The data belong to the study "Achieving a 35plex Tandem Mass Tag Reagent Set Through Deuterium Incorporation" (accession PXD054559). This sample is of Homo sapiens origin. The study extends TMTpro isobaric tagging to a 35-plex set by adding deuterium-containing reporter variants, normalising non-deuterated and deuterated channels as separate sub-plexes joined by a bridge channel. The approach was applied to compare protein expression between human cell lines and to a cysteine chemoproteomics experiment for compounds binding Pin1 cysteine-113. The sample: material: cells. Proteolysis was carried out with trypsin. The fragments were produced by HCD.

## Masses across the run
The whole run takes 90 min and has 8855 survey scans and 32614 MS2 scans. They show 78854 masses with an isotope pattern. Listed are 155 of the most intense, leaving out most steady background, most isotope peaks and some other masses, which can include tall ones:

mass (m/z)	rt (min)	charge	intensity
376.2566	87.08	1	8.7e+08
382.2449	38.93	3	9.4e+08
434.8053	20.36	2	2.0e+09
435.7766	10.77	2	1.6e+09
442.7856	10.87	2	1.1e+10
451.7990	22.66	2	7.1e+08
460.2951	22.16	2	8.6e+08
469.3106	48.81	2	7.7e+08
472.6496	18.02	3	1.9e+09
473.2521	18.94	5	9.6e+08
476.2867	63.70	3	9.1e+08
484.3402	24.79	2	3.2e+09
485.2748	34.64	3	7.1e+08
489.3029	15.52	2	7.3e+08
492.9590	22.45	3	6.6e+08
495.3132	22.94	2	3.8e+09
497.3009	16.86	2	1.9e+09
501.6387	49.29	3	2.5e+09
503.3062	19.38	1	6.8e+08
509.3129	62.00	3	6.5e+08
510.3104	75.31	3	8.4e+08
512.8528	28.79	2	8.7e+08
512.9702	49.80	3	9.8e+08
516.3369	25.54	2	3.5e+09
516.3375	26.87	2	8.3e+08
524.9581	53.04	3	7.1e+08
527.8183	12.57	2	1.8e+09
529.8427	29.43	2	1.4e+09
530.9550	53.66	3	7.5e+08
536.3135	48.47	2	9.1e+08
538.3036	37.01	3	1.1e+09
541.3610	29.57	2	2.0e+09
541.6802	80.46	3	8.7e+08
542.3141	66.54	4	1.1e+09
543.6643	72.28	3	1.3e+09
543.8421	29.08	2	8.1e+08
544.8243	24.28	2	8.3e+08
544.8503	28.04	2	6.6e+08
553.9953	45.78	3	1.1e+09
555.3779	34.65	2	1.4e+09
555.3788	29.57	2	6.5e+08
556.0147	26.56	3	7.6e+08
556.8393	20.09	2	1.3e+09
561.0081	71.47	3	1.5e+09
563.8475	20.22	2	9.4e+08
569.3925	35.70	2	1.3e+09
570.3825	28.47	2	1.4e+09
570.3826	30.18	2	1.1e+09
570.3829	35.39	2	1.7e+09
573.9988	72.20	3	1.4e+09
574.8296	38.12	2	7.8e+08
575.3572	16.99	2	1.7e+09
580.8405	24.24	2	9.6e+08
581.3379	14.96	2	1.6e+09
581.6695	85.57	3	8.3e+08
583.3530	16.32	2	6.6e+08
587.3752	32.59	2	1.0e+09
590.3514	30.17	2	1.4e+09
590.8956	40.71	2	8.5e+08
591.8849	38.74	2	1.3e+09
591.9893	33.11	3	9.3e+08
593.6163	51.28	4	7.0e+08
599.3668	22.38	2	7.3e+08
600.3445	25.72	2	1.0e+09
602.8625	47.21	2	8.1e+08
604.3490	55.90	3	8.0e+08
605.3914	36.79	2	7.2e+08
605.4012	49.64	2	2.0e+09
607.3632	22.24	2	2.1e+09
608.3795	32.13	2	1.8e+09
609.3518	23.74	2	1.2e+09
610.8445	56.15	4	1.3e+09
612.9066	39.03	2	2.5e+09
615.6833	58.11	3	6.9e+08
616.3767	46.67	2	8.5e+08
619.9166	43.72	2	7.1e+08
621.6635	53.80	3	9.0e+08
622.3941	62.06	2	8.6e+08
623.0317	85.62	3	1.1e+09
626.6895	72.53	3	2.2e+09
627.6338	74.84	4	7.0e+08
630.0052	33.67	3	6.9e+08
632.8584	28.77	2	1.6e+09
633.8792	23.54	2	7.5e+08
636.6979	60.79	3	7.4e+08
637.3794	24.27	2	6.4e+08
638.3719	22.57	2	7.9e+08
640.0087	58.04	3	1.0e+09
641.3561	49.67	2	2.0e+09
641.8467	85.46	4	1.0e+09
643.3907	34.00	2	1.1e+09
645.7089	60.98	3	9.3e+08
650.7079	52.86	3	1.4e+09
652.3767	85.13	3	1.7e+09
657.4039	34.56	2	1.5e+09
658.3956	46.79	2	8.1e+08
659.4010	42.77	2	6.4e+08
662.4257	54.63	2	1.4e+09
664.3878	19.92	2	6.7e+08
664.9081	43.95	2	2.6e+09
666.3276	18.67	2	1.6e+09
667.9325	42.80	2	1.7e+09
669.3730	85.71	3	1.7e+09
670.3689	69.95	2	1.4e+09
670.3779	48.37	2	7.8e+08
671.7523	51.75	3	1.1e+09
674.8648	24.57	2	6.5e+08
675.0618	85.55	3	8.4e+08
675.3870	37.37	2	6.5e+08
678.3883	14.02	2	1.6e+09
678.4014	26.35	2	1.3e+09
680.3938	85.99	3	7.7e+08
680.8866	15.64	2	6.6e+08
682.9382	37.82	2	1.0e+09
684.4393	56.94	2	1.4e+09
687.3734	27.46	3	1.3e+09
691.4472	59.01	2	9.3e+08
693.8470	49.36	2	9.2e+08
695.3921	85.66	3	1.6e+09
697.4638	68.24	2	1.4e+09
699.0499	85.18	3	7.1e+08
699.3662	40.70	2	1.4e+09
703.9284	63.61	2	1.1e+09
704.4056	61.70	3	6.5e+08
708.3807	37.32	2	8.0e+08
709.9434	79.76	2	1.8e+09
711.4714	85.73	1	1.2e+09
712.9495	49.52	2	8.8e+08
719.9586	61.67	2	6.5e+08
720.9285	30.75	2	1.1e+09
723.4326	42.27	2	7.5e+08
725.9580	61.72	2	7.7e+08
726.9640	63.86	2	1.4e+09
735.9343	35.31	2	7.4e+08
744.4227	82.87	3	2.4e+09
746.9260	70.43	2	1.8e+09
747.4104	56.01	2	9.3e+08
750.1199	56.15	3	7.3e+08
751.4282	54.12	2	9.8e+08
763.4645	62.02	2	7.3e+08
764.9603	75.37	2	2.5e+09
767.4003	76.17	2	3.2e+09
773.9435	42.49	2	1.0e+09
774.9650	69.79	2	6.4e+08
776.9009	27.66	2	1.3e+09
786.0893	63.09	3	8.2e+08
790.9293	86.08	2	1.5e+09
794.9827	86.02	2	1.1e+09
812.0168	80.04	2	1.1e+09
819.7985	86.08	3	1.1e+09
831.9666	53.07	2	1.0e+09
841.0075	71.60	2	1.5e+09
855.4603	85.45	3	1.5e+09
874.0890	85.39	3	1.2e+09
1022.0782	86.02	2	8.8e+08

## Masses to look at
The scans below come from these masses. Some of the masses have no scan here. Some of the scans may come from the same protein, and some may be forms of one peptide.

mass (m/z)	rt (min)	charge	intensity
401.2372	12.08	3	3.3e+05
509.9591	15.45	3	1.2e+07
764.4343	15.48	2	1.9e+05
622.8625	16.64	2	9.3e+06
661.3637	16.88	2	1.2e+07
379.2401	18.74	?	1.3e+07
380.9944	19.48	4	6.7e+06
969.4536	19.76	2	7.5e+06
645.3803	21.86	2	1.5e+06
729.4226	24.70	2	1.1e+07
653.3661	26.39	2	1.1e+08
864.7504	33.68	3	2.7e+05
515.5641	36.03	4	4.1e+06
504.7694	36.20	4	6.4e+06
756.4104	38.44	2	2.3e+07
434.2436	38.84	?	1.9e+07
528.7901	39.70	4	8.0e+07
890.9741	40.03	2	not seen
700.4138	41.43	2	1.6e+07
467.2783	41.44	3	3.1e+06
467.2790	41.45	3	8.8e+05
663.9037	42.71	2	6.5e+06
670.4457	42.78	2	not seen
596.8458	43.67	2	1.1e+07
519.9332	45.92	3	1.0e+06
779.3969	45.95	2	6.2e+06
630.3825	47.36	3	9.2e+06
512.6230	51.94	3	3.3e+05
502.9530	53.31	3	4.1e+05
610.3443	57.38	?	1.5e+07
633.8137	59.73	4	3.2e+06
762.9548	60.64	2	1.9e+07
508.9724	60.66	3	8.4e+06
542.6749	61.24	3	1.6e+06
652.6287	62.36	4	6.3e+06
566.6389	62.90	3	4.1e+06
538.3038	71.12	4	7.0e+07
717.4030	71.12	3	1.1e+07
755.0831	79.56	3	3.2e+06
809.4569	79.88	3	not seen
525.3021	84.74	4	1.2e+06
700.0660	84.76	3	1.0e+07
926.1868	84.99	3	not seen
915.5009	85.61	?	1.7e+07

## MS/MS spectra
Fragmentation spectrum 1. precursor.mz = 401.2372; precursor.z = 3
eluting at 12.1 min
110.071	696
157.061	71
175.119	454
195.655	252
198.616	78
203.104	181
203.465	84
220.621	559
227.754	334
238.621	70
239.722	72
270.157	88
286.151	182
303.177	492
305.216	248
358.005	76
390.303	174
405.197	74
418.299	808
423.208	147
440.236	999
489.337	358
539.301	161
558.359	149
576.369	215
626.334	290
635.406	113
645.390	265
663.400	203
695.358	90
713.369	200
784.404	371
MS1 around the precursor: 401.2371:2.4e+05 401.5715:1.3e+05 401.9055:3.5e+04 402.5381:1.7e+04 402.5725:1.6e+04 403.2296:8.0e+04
Top hit: [+304.2071]-IASSVHQR
Reliability: 99%
Assignments:
ion	m/z
y3	440.24
b1	418.30
imm H	110.07
y3²⁺	220.62
y2	303.18
y1	175.12
y7	784.40
b2	489.34
y5	626.33
b4-H2O	645.39
cleaved tag	305.22
b3	576.37
b4	663.40
y6	713.37
y2-NH3	286.15
a1	390.30
y4	539.30
b3-H2O	558.36
y3-NH3	423.21
a4	635.41
y6-H2O	695.36
y4²⁺	270.16

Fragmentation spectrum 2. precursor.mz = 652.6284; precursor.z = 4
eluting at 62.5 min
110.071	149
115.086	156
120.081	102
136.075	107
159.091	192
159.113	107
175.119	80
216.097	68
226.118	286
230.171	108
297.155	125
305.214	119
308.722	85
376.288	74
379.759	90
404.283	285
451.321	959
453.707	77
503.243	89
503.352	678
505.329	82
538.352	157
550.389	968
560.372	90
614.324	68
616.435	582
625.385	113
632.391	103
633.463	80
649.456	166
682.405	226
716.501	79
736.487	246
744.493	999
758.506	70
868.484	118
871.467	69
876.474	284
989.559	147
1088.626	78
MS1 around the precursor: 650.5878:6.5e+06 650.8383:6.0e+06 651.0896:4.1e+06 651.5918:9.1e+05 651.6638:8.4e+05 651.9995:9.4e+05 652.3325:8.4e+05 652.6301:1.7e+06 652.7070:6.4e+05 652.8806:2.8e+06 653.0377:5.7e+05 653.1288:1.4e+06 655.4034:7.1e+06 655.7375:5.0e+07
Top hit: [+304.2071]-VVLQPQAGSSQGASSGLSVVK[+304.2071]
Reliability: 90%
Assignments:
ion	m/z
b4	744.49
y2	550.39
y1	451.32
b2	503.35
b3	616.44
int. QP	226.12
b1	404.28
y4	736.49
y3	649.46
int. PQA	297.16
cleaved tag	305.21
a4	716.50
a1	376.29
int. SQ	216.10

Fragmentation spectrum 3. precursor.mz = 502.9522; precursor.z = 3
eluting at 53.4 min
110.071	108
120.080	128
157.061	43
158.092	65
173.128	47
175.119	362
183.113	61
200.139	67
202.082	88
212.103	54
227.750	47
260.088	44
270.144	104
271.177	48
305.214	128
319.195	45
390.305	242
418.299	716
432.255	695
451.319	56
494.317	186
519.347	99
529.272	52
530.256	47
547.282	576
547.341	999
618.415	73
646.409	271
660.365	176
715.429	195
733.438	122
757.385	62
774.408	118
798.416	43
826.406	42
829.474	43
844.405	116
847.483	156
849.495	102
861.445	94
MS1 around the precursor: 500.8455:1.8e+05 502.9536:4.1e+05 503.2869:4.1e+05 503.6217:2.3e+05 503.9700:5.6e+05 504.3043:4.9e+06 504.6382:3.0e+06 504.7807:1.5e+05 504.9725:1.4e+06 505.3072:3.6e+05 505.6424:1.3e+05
Top hit: [+304.2071]-IEVSNLDGSLR
Reliability: 99%
Assignments:
ion	m/z
b2	547.34
b1	418.30
y4	432.26
y5	547.28
y1	175.12
b3	646.41
a1	390.31
b4-H2O	715.43
y6	660.37
b5	847.48
cleaved tag	305.21
b4	733.44
y7	774.41
a2	519.35
y8	861.45
int. SN	202.08
a3	618.42
y1-NH3	158.09
y7-NH3	757.39
y5-H2O	529.27
y2-NH3	271.18
y5-NH3	530.26
int. DGS	260.09
b5-H2O	829.47

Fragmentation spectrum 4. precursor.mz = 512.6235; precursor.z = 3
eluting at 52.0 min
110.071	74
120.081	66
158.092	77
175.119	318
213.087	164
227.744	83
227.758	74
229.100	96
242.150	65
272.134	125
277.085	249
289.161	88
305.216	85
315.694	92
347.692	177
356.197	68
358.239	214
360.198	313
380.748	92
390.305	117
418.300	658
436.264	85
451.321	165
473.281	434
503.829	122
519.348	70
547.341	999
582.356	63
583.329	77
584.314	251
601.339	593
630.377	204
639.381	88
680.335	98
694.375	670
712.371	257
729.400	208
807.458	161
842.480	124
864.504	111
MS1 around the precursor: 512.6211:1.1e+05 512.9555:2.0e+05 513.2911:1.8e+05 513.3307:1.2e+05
Top hit: [+304.2071]-LEM[+15.9949]LQQIANR
Reliability: 99%
Assignments:
ion	m/z
b2	547.34
b3	694.38
b1	418.30
y5	601.34
y4	473.28
y1	175.12
y3	360.20
y6-NH3	712.37
y5-NH3	584.31
int. EM[+15.9949]	277.09
y6	729.40
b3-CH4SO	630.38
b4	807.46
y2-NH3	272.13
y7	842.48
a1	390.31
y2	289.16
cleaved tag	305.22
y1-NH3	158.09
a2	519.35
int. LQ	242.15

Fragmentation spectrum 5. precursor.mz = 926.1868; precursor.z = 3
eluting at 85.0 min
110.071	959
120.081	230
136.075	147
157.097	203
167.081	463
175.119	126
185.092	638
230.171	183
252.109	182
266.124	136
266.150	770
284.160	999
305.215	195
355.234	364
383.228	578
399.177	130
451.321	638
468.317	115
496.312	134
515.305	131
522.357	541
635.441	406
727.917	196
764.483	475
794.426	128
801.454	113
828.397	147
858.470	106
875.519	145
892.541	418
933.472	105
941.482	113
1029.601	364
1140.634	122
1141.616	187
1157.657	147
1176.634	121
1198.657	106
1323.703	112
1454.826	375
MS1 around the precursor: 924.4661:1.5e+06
Top hit: not identified

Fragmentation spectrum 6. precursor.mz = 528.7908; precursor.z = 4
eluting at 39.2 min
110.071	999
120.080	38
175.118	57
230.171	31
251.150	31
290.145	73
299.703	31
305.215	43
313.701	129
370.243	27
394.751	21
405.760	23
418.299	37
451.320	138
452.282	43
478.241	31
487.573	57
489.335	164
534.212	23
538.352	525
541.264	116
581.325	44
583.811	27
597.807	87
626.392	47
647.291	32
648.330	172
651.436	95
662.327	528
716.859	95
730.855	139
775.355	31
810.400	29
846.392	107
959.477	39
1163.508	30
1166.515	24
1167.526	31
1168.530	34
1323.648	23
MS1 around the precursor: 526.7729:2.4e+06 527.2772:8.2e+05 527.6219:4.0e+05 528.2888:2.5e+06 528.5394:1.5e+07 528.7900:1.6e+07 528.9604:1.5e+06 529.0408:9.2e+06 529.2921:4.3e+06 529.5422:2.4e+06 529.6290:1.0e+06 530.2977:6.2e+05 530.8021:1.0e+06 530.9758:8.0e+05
Top hit: no peptide assigned

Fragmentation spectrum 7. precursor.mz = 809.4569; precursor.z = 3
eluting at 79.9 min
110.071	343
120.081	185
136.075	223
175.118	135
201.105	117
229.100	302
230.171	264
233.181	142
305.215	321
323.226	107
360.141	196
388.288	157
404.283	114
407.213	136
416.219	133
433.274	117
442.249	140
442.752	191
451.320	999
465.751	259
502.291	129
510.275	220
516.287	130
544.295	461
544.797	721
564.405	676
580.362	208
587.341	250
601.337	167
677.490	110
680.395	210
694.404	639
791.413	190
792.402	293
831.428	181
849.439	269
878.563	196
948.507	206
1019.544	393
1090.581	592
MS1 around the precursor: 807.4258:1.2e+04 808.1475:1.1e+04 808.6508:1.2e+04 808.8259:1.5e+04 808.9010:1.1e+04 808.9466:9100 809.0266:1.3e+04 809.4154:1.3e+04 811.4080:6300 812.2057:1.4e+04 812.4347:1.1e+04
Top hit: [+304.2071]-QQNSSVAAPMMVSNILK[+304.2071]
Reliability: 90%
Assignments:
ion	m/z
y1	451.32
y2	564.41
b8	1090.58
b7	1019.54
cleaved tag	305.22
b5	849.44
b6	948.51
int. PMM	360.14
y5	878.56
b5-H2O	831.43
b1	433.27
y3	677.49

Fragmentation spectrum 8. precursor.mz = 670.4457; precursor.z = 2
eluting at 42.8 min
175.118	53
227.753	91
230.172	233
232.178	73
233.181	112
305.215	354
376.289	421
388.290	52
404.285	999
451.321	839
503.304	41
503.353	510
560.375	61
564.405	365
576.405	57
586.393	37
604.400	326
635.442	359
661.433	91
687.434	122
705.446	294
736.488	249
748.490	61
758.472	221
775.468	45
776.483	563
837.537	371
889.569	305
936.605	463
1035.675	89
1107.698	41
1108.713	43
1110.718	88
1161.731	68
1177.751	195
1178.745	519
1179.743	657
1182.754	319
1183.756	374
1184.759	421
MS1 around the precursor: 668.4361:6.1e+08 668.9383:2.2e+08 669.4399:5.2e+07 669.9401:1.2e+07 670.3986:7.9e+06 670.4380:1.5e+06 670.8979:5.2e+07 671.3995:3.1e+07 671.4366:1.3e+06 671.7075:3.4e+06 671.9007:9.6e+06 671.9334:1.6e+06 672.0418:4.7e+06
Top hit: [+304.2071]-VVTTAIK[+304.2071]
Reliability: 99%
Assignments:
ion	m/z
b1	404.29
y1	451.32
b5	776.48
b2	503.35
y6	936.61
a1	376.29
y5	837.54
y2	564.41
y3	635.44
cleaved tag	305.22
b3	604.40
b6	889.57
b4	705.45
y4	736.49
b5-H2O	758.47
b4-H2O	687.43
precursor-H2O²⁺	661.43
a5	748.49
a3	576.41
b3-H2O	586.39

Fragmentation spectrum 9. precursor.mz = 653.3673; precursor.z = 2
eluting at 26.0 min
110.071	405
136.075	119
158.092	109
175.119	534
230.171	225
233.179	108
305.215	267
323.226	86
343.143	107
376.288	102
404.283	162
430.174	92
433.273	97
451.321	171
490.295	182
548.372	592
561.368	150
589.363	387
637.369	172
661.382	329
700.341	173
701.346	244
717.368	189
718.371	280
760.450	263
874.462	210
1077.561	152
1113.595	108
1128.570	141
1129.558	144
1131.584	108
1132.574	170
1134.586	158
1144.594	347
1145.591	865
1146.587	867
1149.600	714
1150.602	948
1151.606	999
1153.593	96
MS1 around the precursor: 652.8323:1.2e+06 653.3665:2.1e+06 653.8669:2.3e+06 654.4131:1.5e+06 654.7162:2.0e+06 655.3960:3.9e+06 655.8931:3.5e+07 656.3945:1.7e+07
Top hit: [+304.2071]-QGVPMNSLR
Reliability: 98%
Assignments:
ion	m/z
y1	175.12
b3	589.36
cleaved tag	305.22
y6	717.37
b2	490.30
y6-NH3	700.34
a3	561.37
y1-NH3	158.09
b8-H2O	1113.60
b1	433.27

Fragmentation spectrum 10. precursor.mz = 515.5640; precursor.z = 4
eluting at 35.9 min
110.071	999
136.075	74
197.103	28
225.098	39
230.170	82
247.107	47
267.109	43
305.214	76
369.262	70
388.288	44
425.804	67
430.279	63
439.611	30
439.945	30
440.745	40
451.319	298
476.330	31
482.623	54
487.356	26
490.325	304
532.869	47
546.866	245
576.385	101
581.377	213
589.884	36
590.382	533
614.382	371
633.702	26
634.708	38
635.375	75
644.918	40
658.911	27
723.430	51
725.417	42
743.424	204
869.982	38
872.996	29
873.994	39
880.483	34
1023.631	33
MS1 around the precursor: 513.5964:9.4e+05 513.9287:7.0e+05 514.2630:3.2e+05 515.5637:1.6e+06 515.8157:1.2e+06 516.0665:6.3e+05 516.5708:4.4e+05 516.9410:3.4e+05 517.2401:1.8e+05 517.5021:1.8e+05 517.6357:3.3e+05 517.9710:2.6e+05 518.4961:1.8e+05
Top hit: [+304.2071]-K[+304.2071]LELSHEYK[+304.2071]
Reliability: 99%
Assignments:
ion	m/z
imm H	110.07
b5²⁺	590.38
y2	614.38
b3²⁺	490.33
y1	451.32
b4²⁺	546.87
b5-H2O²⁺	581.38
y3	743.42
cleaved tag	305.21
imm Y	136.08
b1²⁺	369.26
b2²⁺	425.80
b7³⁺	482.62
b7²⁺	723.43
int. HE	267.11
y3-H2O	725.42
y4²⁺	440.75
int. SH	225.10
y4	880.48
b6³⁺ isotope	439.95
b6³⁺	439.61
int. SH-CO	197.10
b6²⁺	658.91

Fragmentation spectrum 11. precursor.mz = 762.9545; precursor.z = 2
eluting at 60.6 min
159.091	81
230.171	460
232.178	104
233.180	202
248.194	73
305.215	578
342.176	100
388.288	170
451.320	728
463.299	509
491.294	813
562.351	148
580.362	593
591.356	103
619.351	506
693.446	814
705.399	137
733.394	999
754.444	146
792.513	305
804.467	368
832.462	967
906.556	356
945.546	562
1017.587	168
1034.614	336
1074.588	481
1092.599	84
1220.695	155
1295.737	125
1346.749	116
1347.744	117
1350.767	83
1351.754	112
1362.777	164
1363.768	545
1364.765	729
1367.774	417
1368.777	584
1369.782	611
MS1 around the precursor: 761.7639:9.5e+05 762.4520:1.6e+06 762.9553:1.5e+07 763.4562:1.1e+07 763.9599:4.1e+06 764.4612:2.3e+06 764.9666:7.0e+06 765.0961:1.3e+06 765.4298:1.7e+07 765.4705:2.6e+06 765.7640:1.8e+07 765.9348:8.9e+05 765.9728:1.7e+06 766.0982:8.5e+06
Top hit: [+304.2071]-WQNVLEK[+304.2071]
Reliability: 99%
Assignments:
ion	m/z
b3	733.39
b4	832.46
y3	693.45
b1	491.29
y1	451.32
y2	580.36
cleaved tag	305.22
b5	945.55
a1	463.30
b2	619.35
b6	1074.59
a4	804.47
y5	906.56
y6	1034.61
y4	792.51
y6-NH3	1017.59
y2-H2O	562.35
precursor-NH3²⁺	754.44
a3	705.40
a2	591.36
int. QNV	342.18
imm W	159.09

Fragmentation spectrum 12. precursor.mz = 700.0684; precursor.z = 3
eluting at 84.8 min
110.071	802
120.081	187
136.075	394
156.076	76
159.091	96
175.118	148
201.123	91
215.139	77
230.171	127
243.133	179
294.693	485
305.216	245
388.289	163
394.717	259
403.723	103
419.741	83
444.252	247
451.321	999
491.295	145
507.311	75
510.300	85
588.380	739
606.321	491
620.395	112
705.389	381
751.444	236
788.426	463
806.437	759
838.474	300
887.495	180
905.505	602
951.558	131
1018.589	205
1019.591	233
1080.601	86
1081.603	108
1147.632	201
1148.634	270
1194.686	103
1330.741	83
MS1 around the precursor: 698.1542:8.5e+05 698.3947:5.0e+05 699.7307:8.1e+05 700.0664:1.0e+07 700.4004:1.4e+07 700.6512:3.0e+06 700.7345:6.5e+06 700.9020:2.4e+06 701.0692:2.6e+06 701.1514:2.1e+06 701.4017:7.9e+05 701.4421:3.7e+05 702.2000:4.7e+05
Top hit: [+304.2071]-WDVTVLELSYHK[+304.2071]
Reliability: 99%
Assignments:
ion	m/z
y1	451.32
imm H	110.07
b4	806.44
y2	588.38
b5	905.51
b2	606.32
y2²⁺	294.69
b4-H2O	788.43
imm Y	136.08
b3	705.39
y4	838.47
b7 isotope	1148.63
cleaved tag	305.22
y3	751.44
b6 isotope	1019.59
b6	1018.59
b7	1147.63
b5-H2O	887.50
int. LE	243.13
b1	491.30
y5	951.56
y6 isotope	1081.60
imm W	159.09
int. VT	201.12
y6	1080.60
y4²⁺	419.74
int. LE-CO	215.14

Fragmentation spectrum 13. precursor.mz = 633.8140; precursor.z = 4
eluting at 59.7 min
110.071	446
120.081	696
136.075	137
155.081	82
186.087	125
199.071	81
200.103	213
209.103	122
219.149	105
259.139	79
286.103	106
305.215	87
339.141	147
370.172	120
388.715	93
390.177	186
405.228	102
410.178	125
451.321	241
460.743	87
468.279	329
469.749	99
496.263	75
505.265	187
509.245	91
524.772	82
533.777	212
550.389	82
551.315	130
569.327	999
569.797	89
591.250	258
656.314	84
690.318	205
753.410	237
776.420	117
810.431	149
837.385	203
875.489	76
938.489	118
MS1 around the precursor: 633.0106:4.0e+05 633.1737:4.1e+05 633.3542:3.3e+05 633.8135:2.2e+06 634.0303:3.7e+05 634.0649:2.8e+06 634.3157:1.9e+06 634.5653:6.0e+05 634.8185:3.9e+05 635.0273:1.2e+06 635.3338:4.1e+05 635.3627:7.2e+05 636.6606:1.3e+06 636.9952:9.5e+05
Top hit: [+304.2071]-YTPSGQAGAAASESLFVSNHAY
Reliability: 90%
Assignments:
ion	m/z
b2	569.33
imm F	120.08
imm H	110.07
b1	468.28
y5	591.25
b4	753.41
int. QA	200.10
y6	690.32
y7	837.39
y3	390.18
b5	810.43
int. SNH	339.14
imm Y	136.08
b2-H2O	551.32
int. GQ	186.09
int. SNHA	410.18
int. HA	209.10
int. PSGQ	370.17
b6	938.49
cleaved tag	305.22

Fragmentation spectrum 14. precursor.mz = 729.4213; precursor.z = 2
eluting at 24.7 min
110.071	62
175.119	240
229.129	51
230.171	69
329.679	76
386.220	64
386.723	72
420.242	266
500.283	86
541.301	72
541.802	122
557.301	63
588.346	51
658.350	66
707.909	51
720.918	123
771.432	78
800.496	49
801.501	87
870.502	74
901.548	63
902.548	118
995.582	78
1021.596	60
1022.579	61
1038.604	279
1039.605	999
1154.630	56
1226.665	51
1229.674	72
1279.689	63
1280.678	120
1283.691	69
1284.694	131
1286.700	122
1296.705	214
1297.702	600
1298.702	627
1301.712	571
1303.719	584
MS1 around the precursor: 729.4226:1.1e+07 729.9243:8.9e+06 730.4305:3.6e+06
Top hit: [+304.2071]-DHTLVQTIAR
Reliability: 99%
Assignments:
ion	m/z
y9	1038.60
b1	420.24
y1	175.12
b4	771.43
b5	870.50
b7-H2O²⁺	541.30
b3	658.35
b2	557.30
y8	901.55
imm H	110.07
y2-NH3	229.13
y5	588.35
y7	800.50

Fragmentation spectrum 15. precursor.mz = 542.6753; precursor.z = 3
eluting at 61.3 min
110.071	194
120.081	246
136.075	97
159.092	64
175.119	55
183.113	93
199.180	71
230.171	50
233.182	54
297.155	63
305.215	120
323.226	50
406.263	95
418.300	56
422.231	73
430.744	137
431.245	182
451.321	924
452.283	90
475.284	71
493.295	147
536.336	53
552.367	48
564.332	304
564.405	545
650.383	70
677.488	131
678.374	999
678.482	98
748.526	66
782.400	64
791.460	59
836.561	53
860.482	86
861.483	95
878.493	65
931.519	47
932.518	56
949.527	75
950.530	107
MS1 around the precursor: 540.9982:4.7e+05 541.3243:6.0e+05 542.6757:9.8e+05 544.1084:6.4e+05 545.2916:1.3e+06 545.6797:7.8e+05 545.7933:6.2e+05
Top hit: [+304.2071]-TSANISALIK[+304.2071]
Reliability: 99%
Assignments:
ion	m/z
b4	678.37
y1	451.32
y2	564.41
b3	564.33
b2	493.30
y3	677.49
cleaved tag	305.22
b1	406.26
b6-H2O isotope	861.48
b6-H2O	860.48
b7	949.53
b2-H2O	475.28
a4	650.38
y4	748.53
b6	878.49
b5	791.46
a3	536.34
b7-H2O	931.52

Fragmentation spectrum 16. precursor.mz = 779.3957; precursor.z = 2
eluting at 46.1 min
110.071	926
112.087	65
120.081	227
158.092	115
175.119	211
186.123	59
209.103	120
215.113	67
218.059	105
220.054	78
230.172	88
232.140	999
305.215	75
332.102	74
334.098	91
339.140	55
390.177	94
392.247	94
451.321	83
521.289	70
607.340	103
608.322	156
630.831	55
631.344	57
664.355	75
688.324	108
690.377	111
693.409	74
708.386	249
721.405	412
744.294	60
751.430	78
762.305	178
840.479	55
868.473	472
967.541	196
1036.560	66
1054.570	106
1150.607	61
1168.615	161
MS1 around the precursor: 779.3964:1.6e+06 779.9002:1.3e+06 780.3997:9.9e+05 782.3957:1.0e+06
Top hit: [+304.2071]-SESLFVSNHAY
Reliability: 99%
Assignments:
ion	m/z
imm H	110.07
b5	868.47
b4	721.41
imm F	120.08
b6	967.54
b8	1168.62
b3	608.32
int. HA	209.10
b7	1054.57
b1	392.25
y3	390.18
cleaved tag	305.22
a4	693.41
b2	521.29
b7-H2O	1036.56
b8-H2O	1150.61
a5	840.48
int. SNH	339.14

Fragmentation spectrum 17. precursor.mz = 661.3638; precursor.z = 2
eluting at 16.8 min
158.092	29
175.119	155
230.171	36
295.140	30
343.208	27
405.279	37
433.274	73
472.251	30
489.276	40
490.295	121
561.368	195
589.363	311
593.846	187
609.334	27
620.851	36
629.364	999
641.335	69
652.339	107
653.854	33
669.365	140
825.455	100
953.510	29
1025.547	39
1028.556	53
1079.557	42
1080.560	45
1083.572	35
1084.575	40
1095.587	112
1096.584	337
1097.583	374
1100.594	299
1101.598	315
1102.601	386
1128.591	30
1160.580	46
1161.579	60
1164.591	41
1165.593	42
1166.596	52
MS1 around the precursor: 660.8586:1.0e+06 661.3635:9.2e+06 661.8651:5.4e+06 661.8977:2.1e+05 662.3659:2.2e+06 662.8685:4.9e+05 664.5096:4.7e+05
Compared with scan 9, the neutral mass is about 15.99 Da heavier. Shared peaks include that scan's b1, b2, b3 and y1.
Top hit: [+304.2071]-QGVPM[+15.9949]NSLR
Reliability: 99%
Assignments:
ion	m/z
precursor-CH4SO²⁺	629.36
b3	589.36
a3	561.37
y1	175.12
y6-CH4SO	669.37
b2	490.30
y8-CH4SO	825.46
b1	433.27
y4	489.28
a1	405.28
y4-NH3	472.25
y1-NH3	158.09

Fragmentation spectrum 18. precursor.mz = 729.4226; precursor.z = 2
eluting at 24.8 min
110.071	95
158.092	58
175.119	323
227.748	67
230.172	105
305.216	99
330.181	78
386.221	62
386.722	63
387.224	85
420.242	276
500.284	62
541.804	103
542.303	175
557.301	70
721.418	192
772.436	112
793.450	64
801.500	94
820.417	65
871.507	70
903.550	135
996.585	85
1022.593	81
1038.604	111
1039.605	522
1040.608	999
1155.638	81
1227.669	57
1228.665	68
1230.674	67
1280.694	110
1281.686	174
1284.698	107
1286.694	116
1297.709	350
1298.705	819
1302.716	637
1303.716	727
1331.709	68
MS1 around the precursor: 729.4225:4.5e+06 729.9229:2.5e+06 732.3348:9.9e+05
Same precursor as scan 14 and at about the same time. Recurring here: scan 14's b1, b2, y1 and y9.
Top hit: [+304.2071]-DHTLVQTIAR
Reliability: 90%
Assignments:
ion	m/z
y1	175.12
b1	420.24
y9	1038.60
b7-NH3²⁺	541.80
cleaved tag	305.22
imm H	110.07
b2	557.30
y1-NH3	158.09

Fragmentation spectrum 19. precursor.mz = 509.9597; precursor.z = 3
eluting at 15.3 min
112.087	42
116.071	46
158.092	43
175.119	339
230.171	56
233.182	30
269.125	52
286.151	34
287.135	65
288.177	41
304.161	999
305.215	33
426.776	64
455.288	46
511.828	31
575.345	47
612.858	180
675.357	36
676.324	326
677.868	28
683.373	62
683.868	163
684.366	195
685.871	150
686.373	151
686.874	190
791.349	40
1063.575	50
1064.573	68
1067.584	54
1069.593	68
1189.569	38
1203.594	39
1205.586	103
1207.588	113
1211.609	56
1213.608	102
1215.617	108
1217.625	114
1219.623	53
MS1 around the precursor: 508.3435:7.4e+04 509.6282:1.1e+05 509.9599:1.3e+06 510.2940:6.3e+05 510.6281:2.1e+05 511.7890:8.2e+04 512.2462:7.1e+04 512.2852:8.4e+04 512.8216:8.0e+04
Top hit: [+304.2071]-K[+304.2071]DGLSDER
Reliability: 99%
Assignments:
ion	m/z
y2	304.16
y1	175.12
y6	676.32
b6²⁺	612.86
y2-NH3	287.14
b2²⁺	426.78
b3²⁺	455.29
y1-NH3	158.09
imm R-NH3	112.09
y7	791.35
y2-H2O	286.15
cleaved tag	305.22
b4²⁺	511.83

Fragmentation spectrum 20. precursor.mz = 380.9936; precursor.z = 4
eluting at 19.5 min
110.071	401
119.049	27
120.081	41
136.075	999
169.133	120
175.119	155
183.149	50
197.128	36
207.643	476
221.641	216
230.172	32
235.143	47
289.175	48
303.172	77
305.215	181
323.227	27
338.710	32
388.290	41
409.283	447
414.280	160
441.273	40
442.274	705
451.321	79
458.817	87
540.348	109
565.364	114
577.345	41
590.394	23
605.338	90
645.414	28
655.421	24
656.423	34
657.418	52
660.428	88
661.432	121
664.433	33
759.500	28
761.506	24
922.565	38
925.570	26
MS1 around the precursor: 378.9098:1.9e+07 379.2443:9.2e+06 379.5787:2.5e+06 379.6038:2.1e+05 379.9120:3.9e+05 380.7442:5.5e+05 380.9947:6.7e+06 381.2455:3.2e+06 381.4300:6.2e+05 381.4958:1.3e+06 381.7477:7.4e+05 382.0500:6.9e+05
Top hit: [+304.2071]-HYVPIK[+304.2071]R
Reliability: 95%
Assignments:
ion	m/z
imm Y	136.08
b1	442.27
y4²⁺	409.28
imm H	110.07
b1²⁺	221.64
cleaved tag	305.22
a1	414.28
y1	175.12
int. VP-CO	169.13
y6²⁺	540.35
b2	605.34
y5²⁺	458.82
b2²⁺	303.17
a2	577.35
int. VP	197.13
y2-NH3	590.39

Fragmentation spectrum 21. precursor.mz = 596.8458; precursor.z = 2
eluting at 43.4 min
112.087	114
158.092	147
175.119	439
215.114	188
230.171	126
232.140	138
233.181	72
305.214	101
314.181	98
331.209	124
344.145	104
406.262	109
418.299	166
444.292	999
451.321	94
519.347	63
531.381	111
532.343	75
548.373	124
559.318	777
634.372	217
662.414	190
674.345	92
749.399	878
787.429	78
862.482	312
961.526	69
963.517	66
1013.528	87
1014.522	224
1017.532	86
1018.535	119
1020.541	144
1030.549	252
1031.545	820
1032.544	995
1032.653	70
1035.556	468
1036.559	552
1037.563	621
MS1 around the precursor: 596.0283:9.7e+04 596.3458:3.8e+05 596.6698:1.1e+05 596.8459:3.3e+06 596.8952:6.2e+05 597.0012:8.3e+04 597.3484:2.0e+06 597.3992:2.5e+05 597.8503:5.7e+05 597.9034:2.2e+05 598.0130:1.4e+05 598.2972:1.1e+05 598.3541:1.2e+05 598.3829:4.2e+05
Top hit: [+304.2071]-TLDDIVGR
Reliability: 99%
Assignments:
ion	m/z
y4	444.29
b4	749.40
y5	559.32
y1	175.12
b5	862.48
b3	634.37
y2-NH3	215.11
y1-NH3	158.09
y2	232.14
y3	331.21
imm R-NH3	112.09
b1	406.26
int. LDD	344.15
cleaved tag	305.21
y3-NH3	314.18
y6	674.35
y7	787.43
b2	519.35

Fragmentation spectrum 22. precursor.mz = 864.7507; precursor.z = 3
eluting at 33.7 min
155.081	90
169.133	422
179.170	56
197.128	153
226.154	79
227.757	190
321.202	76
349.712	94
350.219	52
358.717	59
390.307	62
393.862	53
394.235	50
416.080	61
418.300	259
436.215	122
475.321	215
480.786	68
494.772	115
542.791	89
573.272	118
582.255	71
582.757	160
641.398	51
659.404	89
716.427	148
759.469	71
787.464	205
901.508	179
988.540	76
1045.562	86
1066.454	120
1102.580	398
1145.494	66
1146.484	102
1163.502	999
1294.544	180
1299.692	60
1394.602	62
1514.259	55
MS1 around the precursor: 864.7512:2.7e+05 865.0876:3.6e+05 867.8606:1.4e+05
Top hit: [+304.2071]-LGPSGANSGGPVMPSDYQHSSSR
Reliability: 99%
Assignments:
ion	m/z
y10	1163.50
int. PV-CO	169.13
b10	1102.58
b1	418.30
b2	475.32
b6	787.46
y11	1294.54
b7	901.51
int. PV	197.13
b5	716.43
y4	436.22
y9	1066.45
y5	573.27
y10-NH3	1146.48
int. GP	155.08
b4	659.40
b9	1045.56
b8	988.54
y10²⁺	582.26
a6	759.47
y10-H2O	1145.49
a1	390.31
b4-H2O	641.40

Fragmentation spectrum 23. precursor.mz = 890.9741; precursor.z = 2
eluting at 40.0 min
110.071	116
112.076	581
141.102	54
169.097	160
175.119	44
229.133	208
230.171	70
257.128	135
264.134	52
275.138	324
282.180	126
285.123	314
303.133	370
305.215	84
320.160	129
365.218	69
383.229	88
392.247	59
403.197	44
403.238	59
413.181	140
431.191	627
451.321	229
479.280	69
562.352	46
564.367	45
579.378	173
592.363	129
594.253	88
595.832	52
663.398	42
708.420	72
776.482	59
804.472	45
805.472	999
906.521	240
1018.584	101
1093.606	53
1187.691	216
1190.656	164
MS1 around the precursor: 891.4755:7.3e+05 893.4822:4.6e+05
Top hit: [+42.0106]-PYQYPALTPEQK[+304.2071]
Reliability: 99%
Assignments:
ion	m/z
y4	805.47
b3	431.19
a1	112.08
b2	303.13
a2	275.14
b2-H2O	285.12
y5	906.52
y1	451.32
y8	1187.69
y2	579.38
int. PA	169.10
b3-H2O	413.18
int. PAL	282.18
b4	594.25
int. PALT	383.23
cleaved tag	305.22
y3	708.42
int. PA-CO	141.10
y2-NH3	562.35
a3	403.20

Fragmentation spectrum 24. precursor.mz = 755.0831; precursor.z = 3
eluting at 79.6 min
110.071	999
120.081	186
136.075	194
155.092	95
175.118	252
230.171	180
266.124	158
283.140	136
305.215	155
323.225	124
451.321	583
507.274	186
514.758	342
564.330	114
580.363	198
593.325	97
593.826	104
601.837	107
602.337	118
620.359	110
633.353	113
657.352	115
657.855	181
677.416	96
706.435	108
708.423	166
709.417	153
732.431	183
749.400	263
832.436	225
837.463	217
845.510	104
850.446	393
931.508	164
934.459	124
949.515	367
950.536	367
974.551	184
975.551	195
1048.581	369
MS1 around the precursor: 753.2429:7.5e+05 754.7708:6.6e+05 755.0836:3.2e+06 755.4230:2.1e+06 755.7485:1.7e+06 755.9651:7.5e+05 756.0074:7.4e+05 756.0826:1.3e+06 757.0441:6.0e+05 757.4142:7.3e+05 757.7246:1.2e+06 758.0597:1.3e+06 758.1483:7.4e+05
Top hit: [+304.2071]-SDLETVVHQLEQEK[+304.2071]
Reliability: 99%
Assignments:
ion	m/z
imm H	110.07
y1	451.32
b5	850.45
b7	1048.58
b6	949.52
y5	950.54
b4	749.40
b5-H2O	832.44
y4	837.46
y2	580.36
b2	507.27
b9²⁺ isotope	657.86
y3	708.42
b6-H2O	931.51
int. HQ	266.12
cleaved tag	305.22
b9²⁺	657.35
b3	620.36
b8²⁺ isotope	593.83
b8²⁺	593.33

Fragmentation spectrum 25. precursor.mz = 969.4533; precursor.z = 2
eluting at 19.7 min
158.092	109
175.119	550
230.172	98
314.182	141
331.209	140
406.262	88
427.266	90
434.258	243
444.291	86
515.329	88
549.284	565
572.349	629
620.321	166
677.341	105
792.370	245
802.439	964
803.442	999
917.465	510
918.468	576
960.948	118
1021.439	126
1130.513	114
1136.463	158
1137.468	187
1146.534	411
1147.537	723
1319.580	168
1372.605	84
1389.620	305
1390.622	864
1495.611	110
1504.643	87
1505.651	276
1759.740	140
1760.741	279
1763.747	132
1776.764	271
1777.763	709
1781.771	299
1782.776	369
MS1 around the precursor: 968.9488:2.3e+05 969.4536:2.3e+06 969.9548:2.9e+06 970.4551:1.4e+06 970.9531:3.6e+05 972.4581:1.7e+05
Top hit: [+304.2071]-EDAGDNDDTEGAIGVR
Reliability: 99%
Assignments:
ion	m/z
y8 isotope	803.44
y8	802.44
y6	572.35
y9 isotope	918.47
b2	549.28
y1	175.12
y9	917.47
y11	1146.53
y14	1389.62
b5	792.37
b1	434.26
b8 isotope	1137.47
b3	620.32
b8	1136.46
y3-NH3	314.18
y3	331.21
b7	1021.44
precursor-NH3²⁺	960.95
y1-NH3	158.09
b4	677.34
y4-NH3	427.27
y5	515.33
a1	406.26
y15	1504.64
y4	444.29
y14-NH3	1372.61

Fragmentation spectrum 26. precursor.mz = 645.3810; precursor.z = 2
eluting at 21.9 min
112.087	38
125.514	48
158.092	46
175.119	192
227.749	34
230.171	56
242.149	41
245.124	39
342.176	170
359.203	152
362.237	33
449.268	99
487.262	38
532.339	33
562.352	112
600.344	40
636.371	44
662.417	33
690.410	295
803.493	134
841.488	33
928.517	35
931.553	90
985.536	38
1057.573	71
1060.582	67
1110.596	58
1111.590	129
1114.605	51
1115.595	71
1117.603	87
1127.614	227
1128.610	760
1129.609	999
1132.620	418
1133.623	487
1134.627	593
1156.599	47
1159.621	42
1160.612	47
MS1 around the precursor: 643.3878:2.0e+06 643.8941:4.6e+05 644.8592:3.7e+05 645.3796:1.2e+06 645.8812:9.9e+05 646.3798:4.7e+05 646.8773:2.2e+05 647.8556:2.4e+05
Top hit: [+304.2071]-GSIQIQPSR
Reliability: 99%
Assignments:
ion	m/z
b4	690.41
y1	175.12
y3-NH3	342.18
y3	359.20
b5	803.49
b3	562.35
b2	449.27
b6	931.55
y1-NH3	158.09
precursor-H2O²⁺	636.37
y5	600.34
y2-NH3	245.12
y4	487.26
imm R-NH3	112.09
y8	928.52
a4	662.42
b1	362.24
y7	841.49

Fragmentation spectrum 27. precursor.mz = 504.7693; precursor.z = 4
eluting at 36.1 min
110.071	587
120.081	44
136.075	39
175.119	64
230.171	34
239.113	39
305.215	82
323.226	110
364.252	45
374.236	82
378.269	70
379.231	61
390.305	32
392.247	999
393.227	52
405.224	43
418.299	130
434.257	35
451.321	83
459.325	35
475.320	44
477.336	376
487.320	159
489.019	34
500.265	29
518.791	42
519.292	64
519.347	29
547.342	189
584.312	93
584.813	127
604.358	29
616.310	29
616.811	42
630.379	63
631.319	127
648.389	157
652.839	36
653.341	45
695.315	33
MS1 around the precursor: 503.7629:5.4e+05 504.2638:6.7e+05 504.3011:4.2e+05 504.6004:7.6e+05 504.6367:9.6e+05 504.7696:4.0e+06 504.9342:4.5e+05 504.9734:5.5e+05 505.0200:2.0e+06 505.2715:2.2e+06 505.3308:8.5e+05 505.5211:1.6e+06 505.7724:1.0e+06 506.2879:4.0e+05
Top hit: [+304.2071]-ELTHMEYDLEK[+304.2071]
Reliability: 95%
Assignments:
ion	m/z
imm H	110.07
b2	547.34
b3	648.39
y1	451.32
cleaved tag	305.22
b3-H2O	630.38
b4²⁺	393.23
y7²⁺ isotope	616.81
imm Y	136.08
b1	434.26
y7²⁺	616.31
a2	519.35
precursor-H2O⁴⁺	500.27

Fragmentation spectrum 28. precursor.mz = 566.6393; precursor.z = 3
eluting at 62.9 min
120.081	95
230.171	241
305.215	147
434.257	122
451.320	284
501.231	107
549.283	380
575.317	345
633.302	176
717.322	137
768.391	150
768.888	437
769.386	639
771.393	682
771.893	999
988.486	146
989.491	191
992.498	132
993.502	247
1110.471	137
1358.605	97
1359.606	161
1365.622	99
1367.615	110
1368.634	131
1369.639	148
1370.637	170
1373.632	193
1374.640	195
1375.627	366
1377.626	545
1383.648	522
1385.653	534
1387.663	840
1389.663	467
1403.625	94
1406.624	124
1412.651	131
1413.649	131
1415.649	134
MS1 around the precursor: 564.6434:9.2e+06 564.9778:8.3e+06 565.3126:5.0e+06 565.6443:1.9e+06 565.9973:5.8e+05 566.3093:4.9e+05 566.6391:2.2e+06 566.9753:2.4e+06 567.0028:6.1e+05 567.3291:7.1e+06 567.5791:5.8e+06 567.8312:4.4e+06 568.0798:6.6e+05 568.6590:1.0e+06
Top hit: unassigned

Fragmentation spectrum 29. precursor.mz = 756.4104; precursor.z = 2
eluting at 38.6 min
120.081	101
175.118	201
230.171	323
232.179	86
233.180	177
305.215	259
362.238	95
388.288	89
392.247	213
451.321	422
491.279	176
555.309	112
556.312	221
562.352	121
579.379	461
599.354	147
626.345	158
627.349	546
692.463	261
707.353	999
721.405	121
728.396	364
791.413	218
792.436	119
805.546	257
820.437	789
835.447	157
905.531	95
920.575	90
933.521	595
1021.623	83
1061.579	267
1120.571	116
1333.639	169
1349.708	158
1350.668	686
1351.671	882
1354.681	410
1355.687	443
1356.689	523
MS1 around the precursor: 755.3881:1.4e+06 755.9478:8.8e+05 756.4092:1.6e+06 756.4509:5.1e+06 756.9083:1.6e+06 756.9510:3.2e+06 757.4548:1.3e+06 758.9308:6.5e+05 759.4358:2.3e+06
Top hit: [+304.2071]-STVENFGQLGR
Reliability: 90%
Assignments:
ion	m/z
cleaved tag	305.22
y7	791.41
b1	392.25
y1	175.12
b5	835.45
b4	721.41
y10	1120.57
imm F	120.08
Looks chimeric with: [+304.2071]-GETDLIQK[+304.2071]/2 at m/z 756.45, with y1 451.32, b2 491.28, y2 579.38, y3 692.46, b4 707.35, y4 805.55, b5 820.44, y5 920.58, b6 933.52, y6 1021.62, b7 1061.58

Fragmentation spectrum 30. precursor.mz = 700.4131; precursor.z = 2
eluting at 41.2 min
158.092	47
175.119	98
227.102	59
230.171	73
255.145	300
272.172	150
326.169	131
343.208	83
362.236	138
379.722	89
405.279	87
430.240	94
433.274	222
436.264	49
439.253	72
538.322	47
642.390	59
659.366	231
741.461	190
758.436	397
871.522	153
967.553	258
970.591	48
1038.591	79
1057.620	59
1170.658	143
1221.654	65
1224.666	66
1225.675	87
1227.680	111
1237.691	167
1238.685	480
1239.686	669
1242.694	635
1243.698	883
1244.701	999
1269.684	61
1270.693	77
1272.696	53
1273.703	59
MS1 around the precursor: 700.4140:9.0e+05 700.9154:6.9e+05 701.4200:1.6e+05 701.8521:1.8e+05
Top hit: [+304.2071]-GAPEVLVSAPR
Reliability: 99%
Assignments:
ion	m/z
b5	758.44
y2-NH3	255.15
y9	967.55
b4	659.37
b2	433.27
y7	741.46
b6	871.52
y2	272.17
b1	362.24
int. PEV	326.17
y1	175.12
y4	430.24
a2	405.28
y3	343.21
y10	1038.59
int. PEVL	439.25
y6	642.39
b8	1057.62
b7	970.59
y1-NH3	158.09
int. PEVLV	538.32

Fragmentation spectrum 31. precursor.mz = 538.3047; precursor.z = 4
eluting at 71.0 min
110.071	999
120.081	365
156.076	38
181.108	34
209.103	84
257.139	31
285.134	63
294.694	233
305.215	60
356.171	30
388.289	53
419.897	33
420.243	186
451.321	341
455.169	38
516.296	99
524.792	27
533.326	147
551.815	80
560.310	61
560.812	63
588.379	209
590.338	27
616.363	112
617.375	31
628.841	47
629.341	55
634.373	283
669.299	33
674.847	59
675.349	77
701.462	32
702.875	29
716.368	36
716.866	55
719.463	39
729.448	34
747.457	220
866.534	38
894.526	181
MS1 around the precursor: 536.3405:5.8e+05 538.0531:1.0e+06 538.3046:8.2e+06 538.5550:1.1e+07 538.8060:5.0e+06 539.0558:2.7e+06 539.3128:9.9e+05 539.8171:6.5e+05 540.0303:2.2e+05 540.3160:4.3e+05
Top hit: [+304.2071]-DITLFHAMDTLHK[+304.2071]
Reliability: 99%
Assignments:
ion	m/z
imm H	110.07
imm F	120.08
y1	451.32
b3	634.37
y2²⁺	294.69
b4	747.46
y2	588.38
b1	420.24
b5	894.53
b2	533.33
b3-H2O	616.36
b6²⁺	516.30
int. HA	209.10
b7²⁺	551.82
b9²⁺ isotope	675.35
y7²⁺ isotope	560.81
int. FH	285.13
y7²⁺	560.31
cleaved tag	305.22
b9²⁺	674.85
y8²⁺ isotope	629.34
b10-H2O²⁺ isotope	716.87
y8²⁺	628.84
a4	719.46
int. HAMD	455.17
a5	866.53
b10-H2O²⁺	716.37
int. HA-CO	181.11
b4-H2O	729.45
y3	701.46
int. FH-CO	257.14
int. FHA	356.17
y6²⁺	524.79

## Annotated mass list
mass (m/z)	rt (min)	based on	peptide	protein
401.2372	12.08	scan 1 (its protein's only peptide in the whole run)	[+304.2071]-IASSVHQR	WDR89 (rests on one peptide)
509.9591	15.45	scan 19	[+304.2071]-K[+304.2071]DGLSDER	RRP1B
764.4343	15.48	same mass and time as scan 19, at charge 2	[+304.2071]-K[+304.2071]DGLSDER	RRP1B
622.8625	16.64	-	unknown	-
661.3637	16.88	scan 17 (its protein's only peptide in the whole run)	[+304.2071]-QGVPM[+15.9949]NSLR	SUMO1 (rests on one peptide)
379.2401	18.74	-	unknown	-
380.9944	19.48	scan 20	[+304.2071]-HYVPIK[+304.2071]R	POGLUT3
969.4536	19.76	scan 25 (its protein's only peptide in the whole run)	[+304.2071]-EDAGDNDDTEGAIGVR	DDX47 (rests on one peptide)
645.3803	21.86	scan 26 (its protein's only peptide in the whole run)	[+304.2071]-GSIQIQPSR	TRIM62 (rests on one peptide)
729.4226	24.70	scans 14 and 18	[+304.2071]-DHTLVQTIAR	RRP1B
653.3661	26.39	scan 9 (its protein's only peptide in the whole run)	[+304.2071]-QGVPMNSLR	SUMO1 (rests on one peptide)
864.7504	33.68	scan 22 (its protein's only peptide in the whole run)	[+304.2071]-LGPSGANSGGPVMPSDYQHSSSR	CDK19 (rests on one peptide)
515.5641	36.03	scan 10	[+304.2071]-K[+304.2071]LELSHEYK[+304.2071]	CHD8
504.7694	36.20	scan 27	[+304.2071]-ELTHMEYDLEK[+304.2071]	DST
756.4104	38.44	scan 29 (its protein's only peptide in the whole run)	[+304.2071]-STVENFGQLGR	URB1 (rests on one peptide)
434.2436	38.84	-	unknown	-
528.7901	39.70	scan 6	unknown	-
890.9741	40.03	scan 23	[+42.0106]-PYQYPALTPEQK[+304.2071]	ALDOA
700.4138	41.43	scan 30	[+304.2071]-GAPEVLVSAPR	POGLUT3
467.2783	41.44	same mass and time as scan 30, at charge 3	[+304.2071]-GAPEVLVSAPR	POGLUT3
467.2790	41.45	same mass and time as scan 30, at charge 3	[+304.2071]-GAPEVLVSAPR	POGLUT3
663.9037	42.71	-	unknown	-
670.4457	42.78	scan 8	[+304.2071]-VVTTAIK[+304.2071]	DST
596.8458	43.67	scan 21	[+304.2071]-TLDDIVGR	DST
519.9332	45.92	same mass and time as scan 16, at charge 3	[+304.2071]-SESLFVSNHAY	ALDOA
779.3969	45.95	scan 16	[+304.2071]-SESLFVSNHAY	ALDOA
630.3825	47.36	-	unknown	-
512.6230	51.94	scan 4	[+304.2071]-LEM[+15.9949]LQQIANR	DST
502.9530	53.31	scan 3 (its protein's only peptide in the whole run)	[+304.2071]-IEVSNLDGSLR	LRP6 (rests on one peptide)
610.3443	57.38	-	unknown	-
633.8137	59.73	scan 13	[+304.2071]-YTPSGQAGAAASESLFVSNHAY	ALDOA
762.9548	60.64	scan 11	[+304.2071]-WQNVLEK[+304.2071]	DST
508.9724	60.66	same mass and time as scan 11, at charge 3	[+304.2071]-WQNVLEK[+304.2071]	DST
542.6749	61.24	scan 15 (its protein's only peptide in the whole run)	[+304.2071]-TSANISALIK[+304.2071]	TAF1A (rests on one peptide)
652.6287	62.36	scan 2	[+304.2071]-VVLQPQAGSSQGASSGLSVVK[+304.2071]	CHD8
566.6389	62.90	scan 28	unknown	-
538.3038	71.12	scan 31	[+304.2071]-DITLFHAMDTLHK[+304.2071]	MTA1
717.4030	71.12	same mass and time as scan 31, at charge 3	[+304.2071]-DITLFHAMDTLHK[+304.2071]	MTA1
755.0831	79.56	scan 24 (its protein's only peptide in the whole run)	[+304.2071]-SDLETVVHQLEQEK[+304.2071]	CEP135 (rests on one peptide)
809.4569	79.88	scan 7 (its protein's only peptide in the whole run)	[+304.2071]-QQNSSVAAPMMVSNILK[+304.2071]	MED14 (rests on one peptide)
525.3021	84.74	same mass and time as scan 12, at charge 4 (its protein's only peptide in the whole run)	[+304.2071]-WDVTVLELSYHK[+304.2071]	CDC73 (rests on one peptide)
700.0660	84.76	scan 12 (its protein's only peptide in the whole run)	[+304.2071]-WDVTVLELSYHK[+304.2071]	CDC73 (rests on one peptide)
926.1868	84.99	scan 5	unknown	-
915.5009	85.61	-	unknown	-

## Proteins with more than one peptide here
- Scans 2 and 10: 2 peptides of Chromodomain-helicase-DNA-binding protein 8 (CHD8, Q9HCK8). These scans cover residues 400-420 and 798-806 of its 2581 residues.
- Scans 4, 8, 11, 21 and 27: 5 peptides of Dystonin (DST, Q03001). These scans cover residues 383-392, 3256-3266, 3754-3760, 4130-4137 and 6467-6473 of its 7570 residues.
- Scans 13, 16 and 23: 3 peptides of Fructose-bisphosphate aldolase A (ALDOA, P04075). These scans cover residues 2-13 and 343-364 of its 364 residues.
- Scans 14, 18 and 19: 2 peptides of Ribosomal RNA processing protein 1 homolog B (RRP1B, Q14684). These scans cover residues 205-214 and 274-281 of its 758 residues.
- Scans 20 and 30: 2 peptides of Protein O-glucosyltransferase 3 (POGLUT3, Q7Z4H8). These scans cover residues 21-31 and 412-418 of its 507 residues.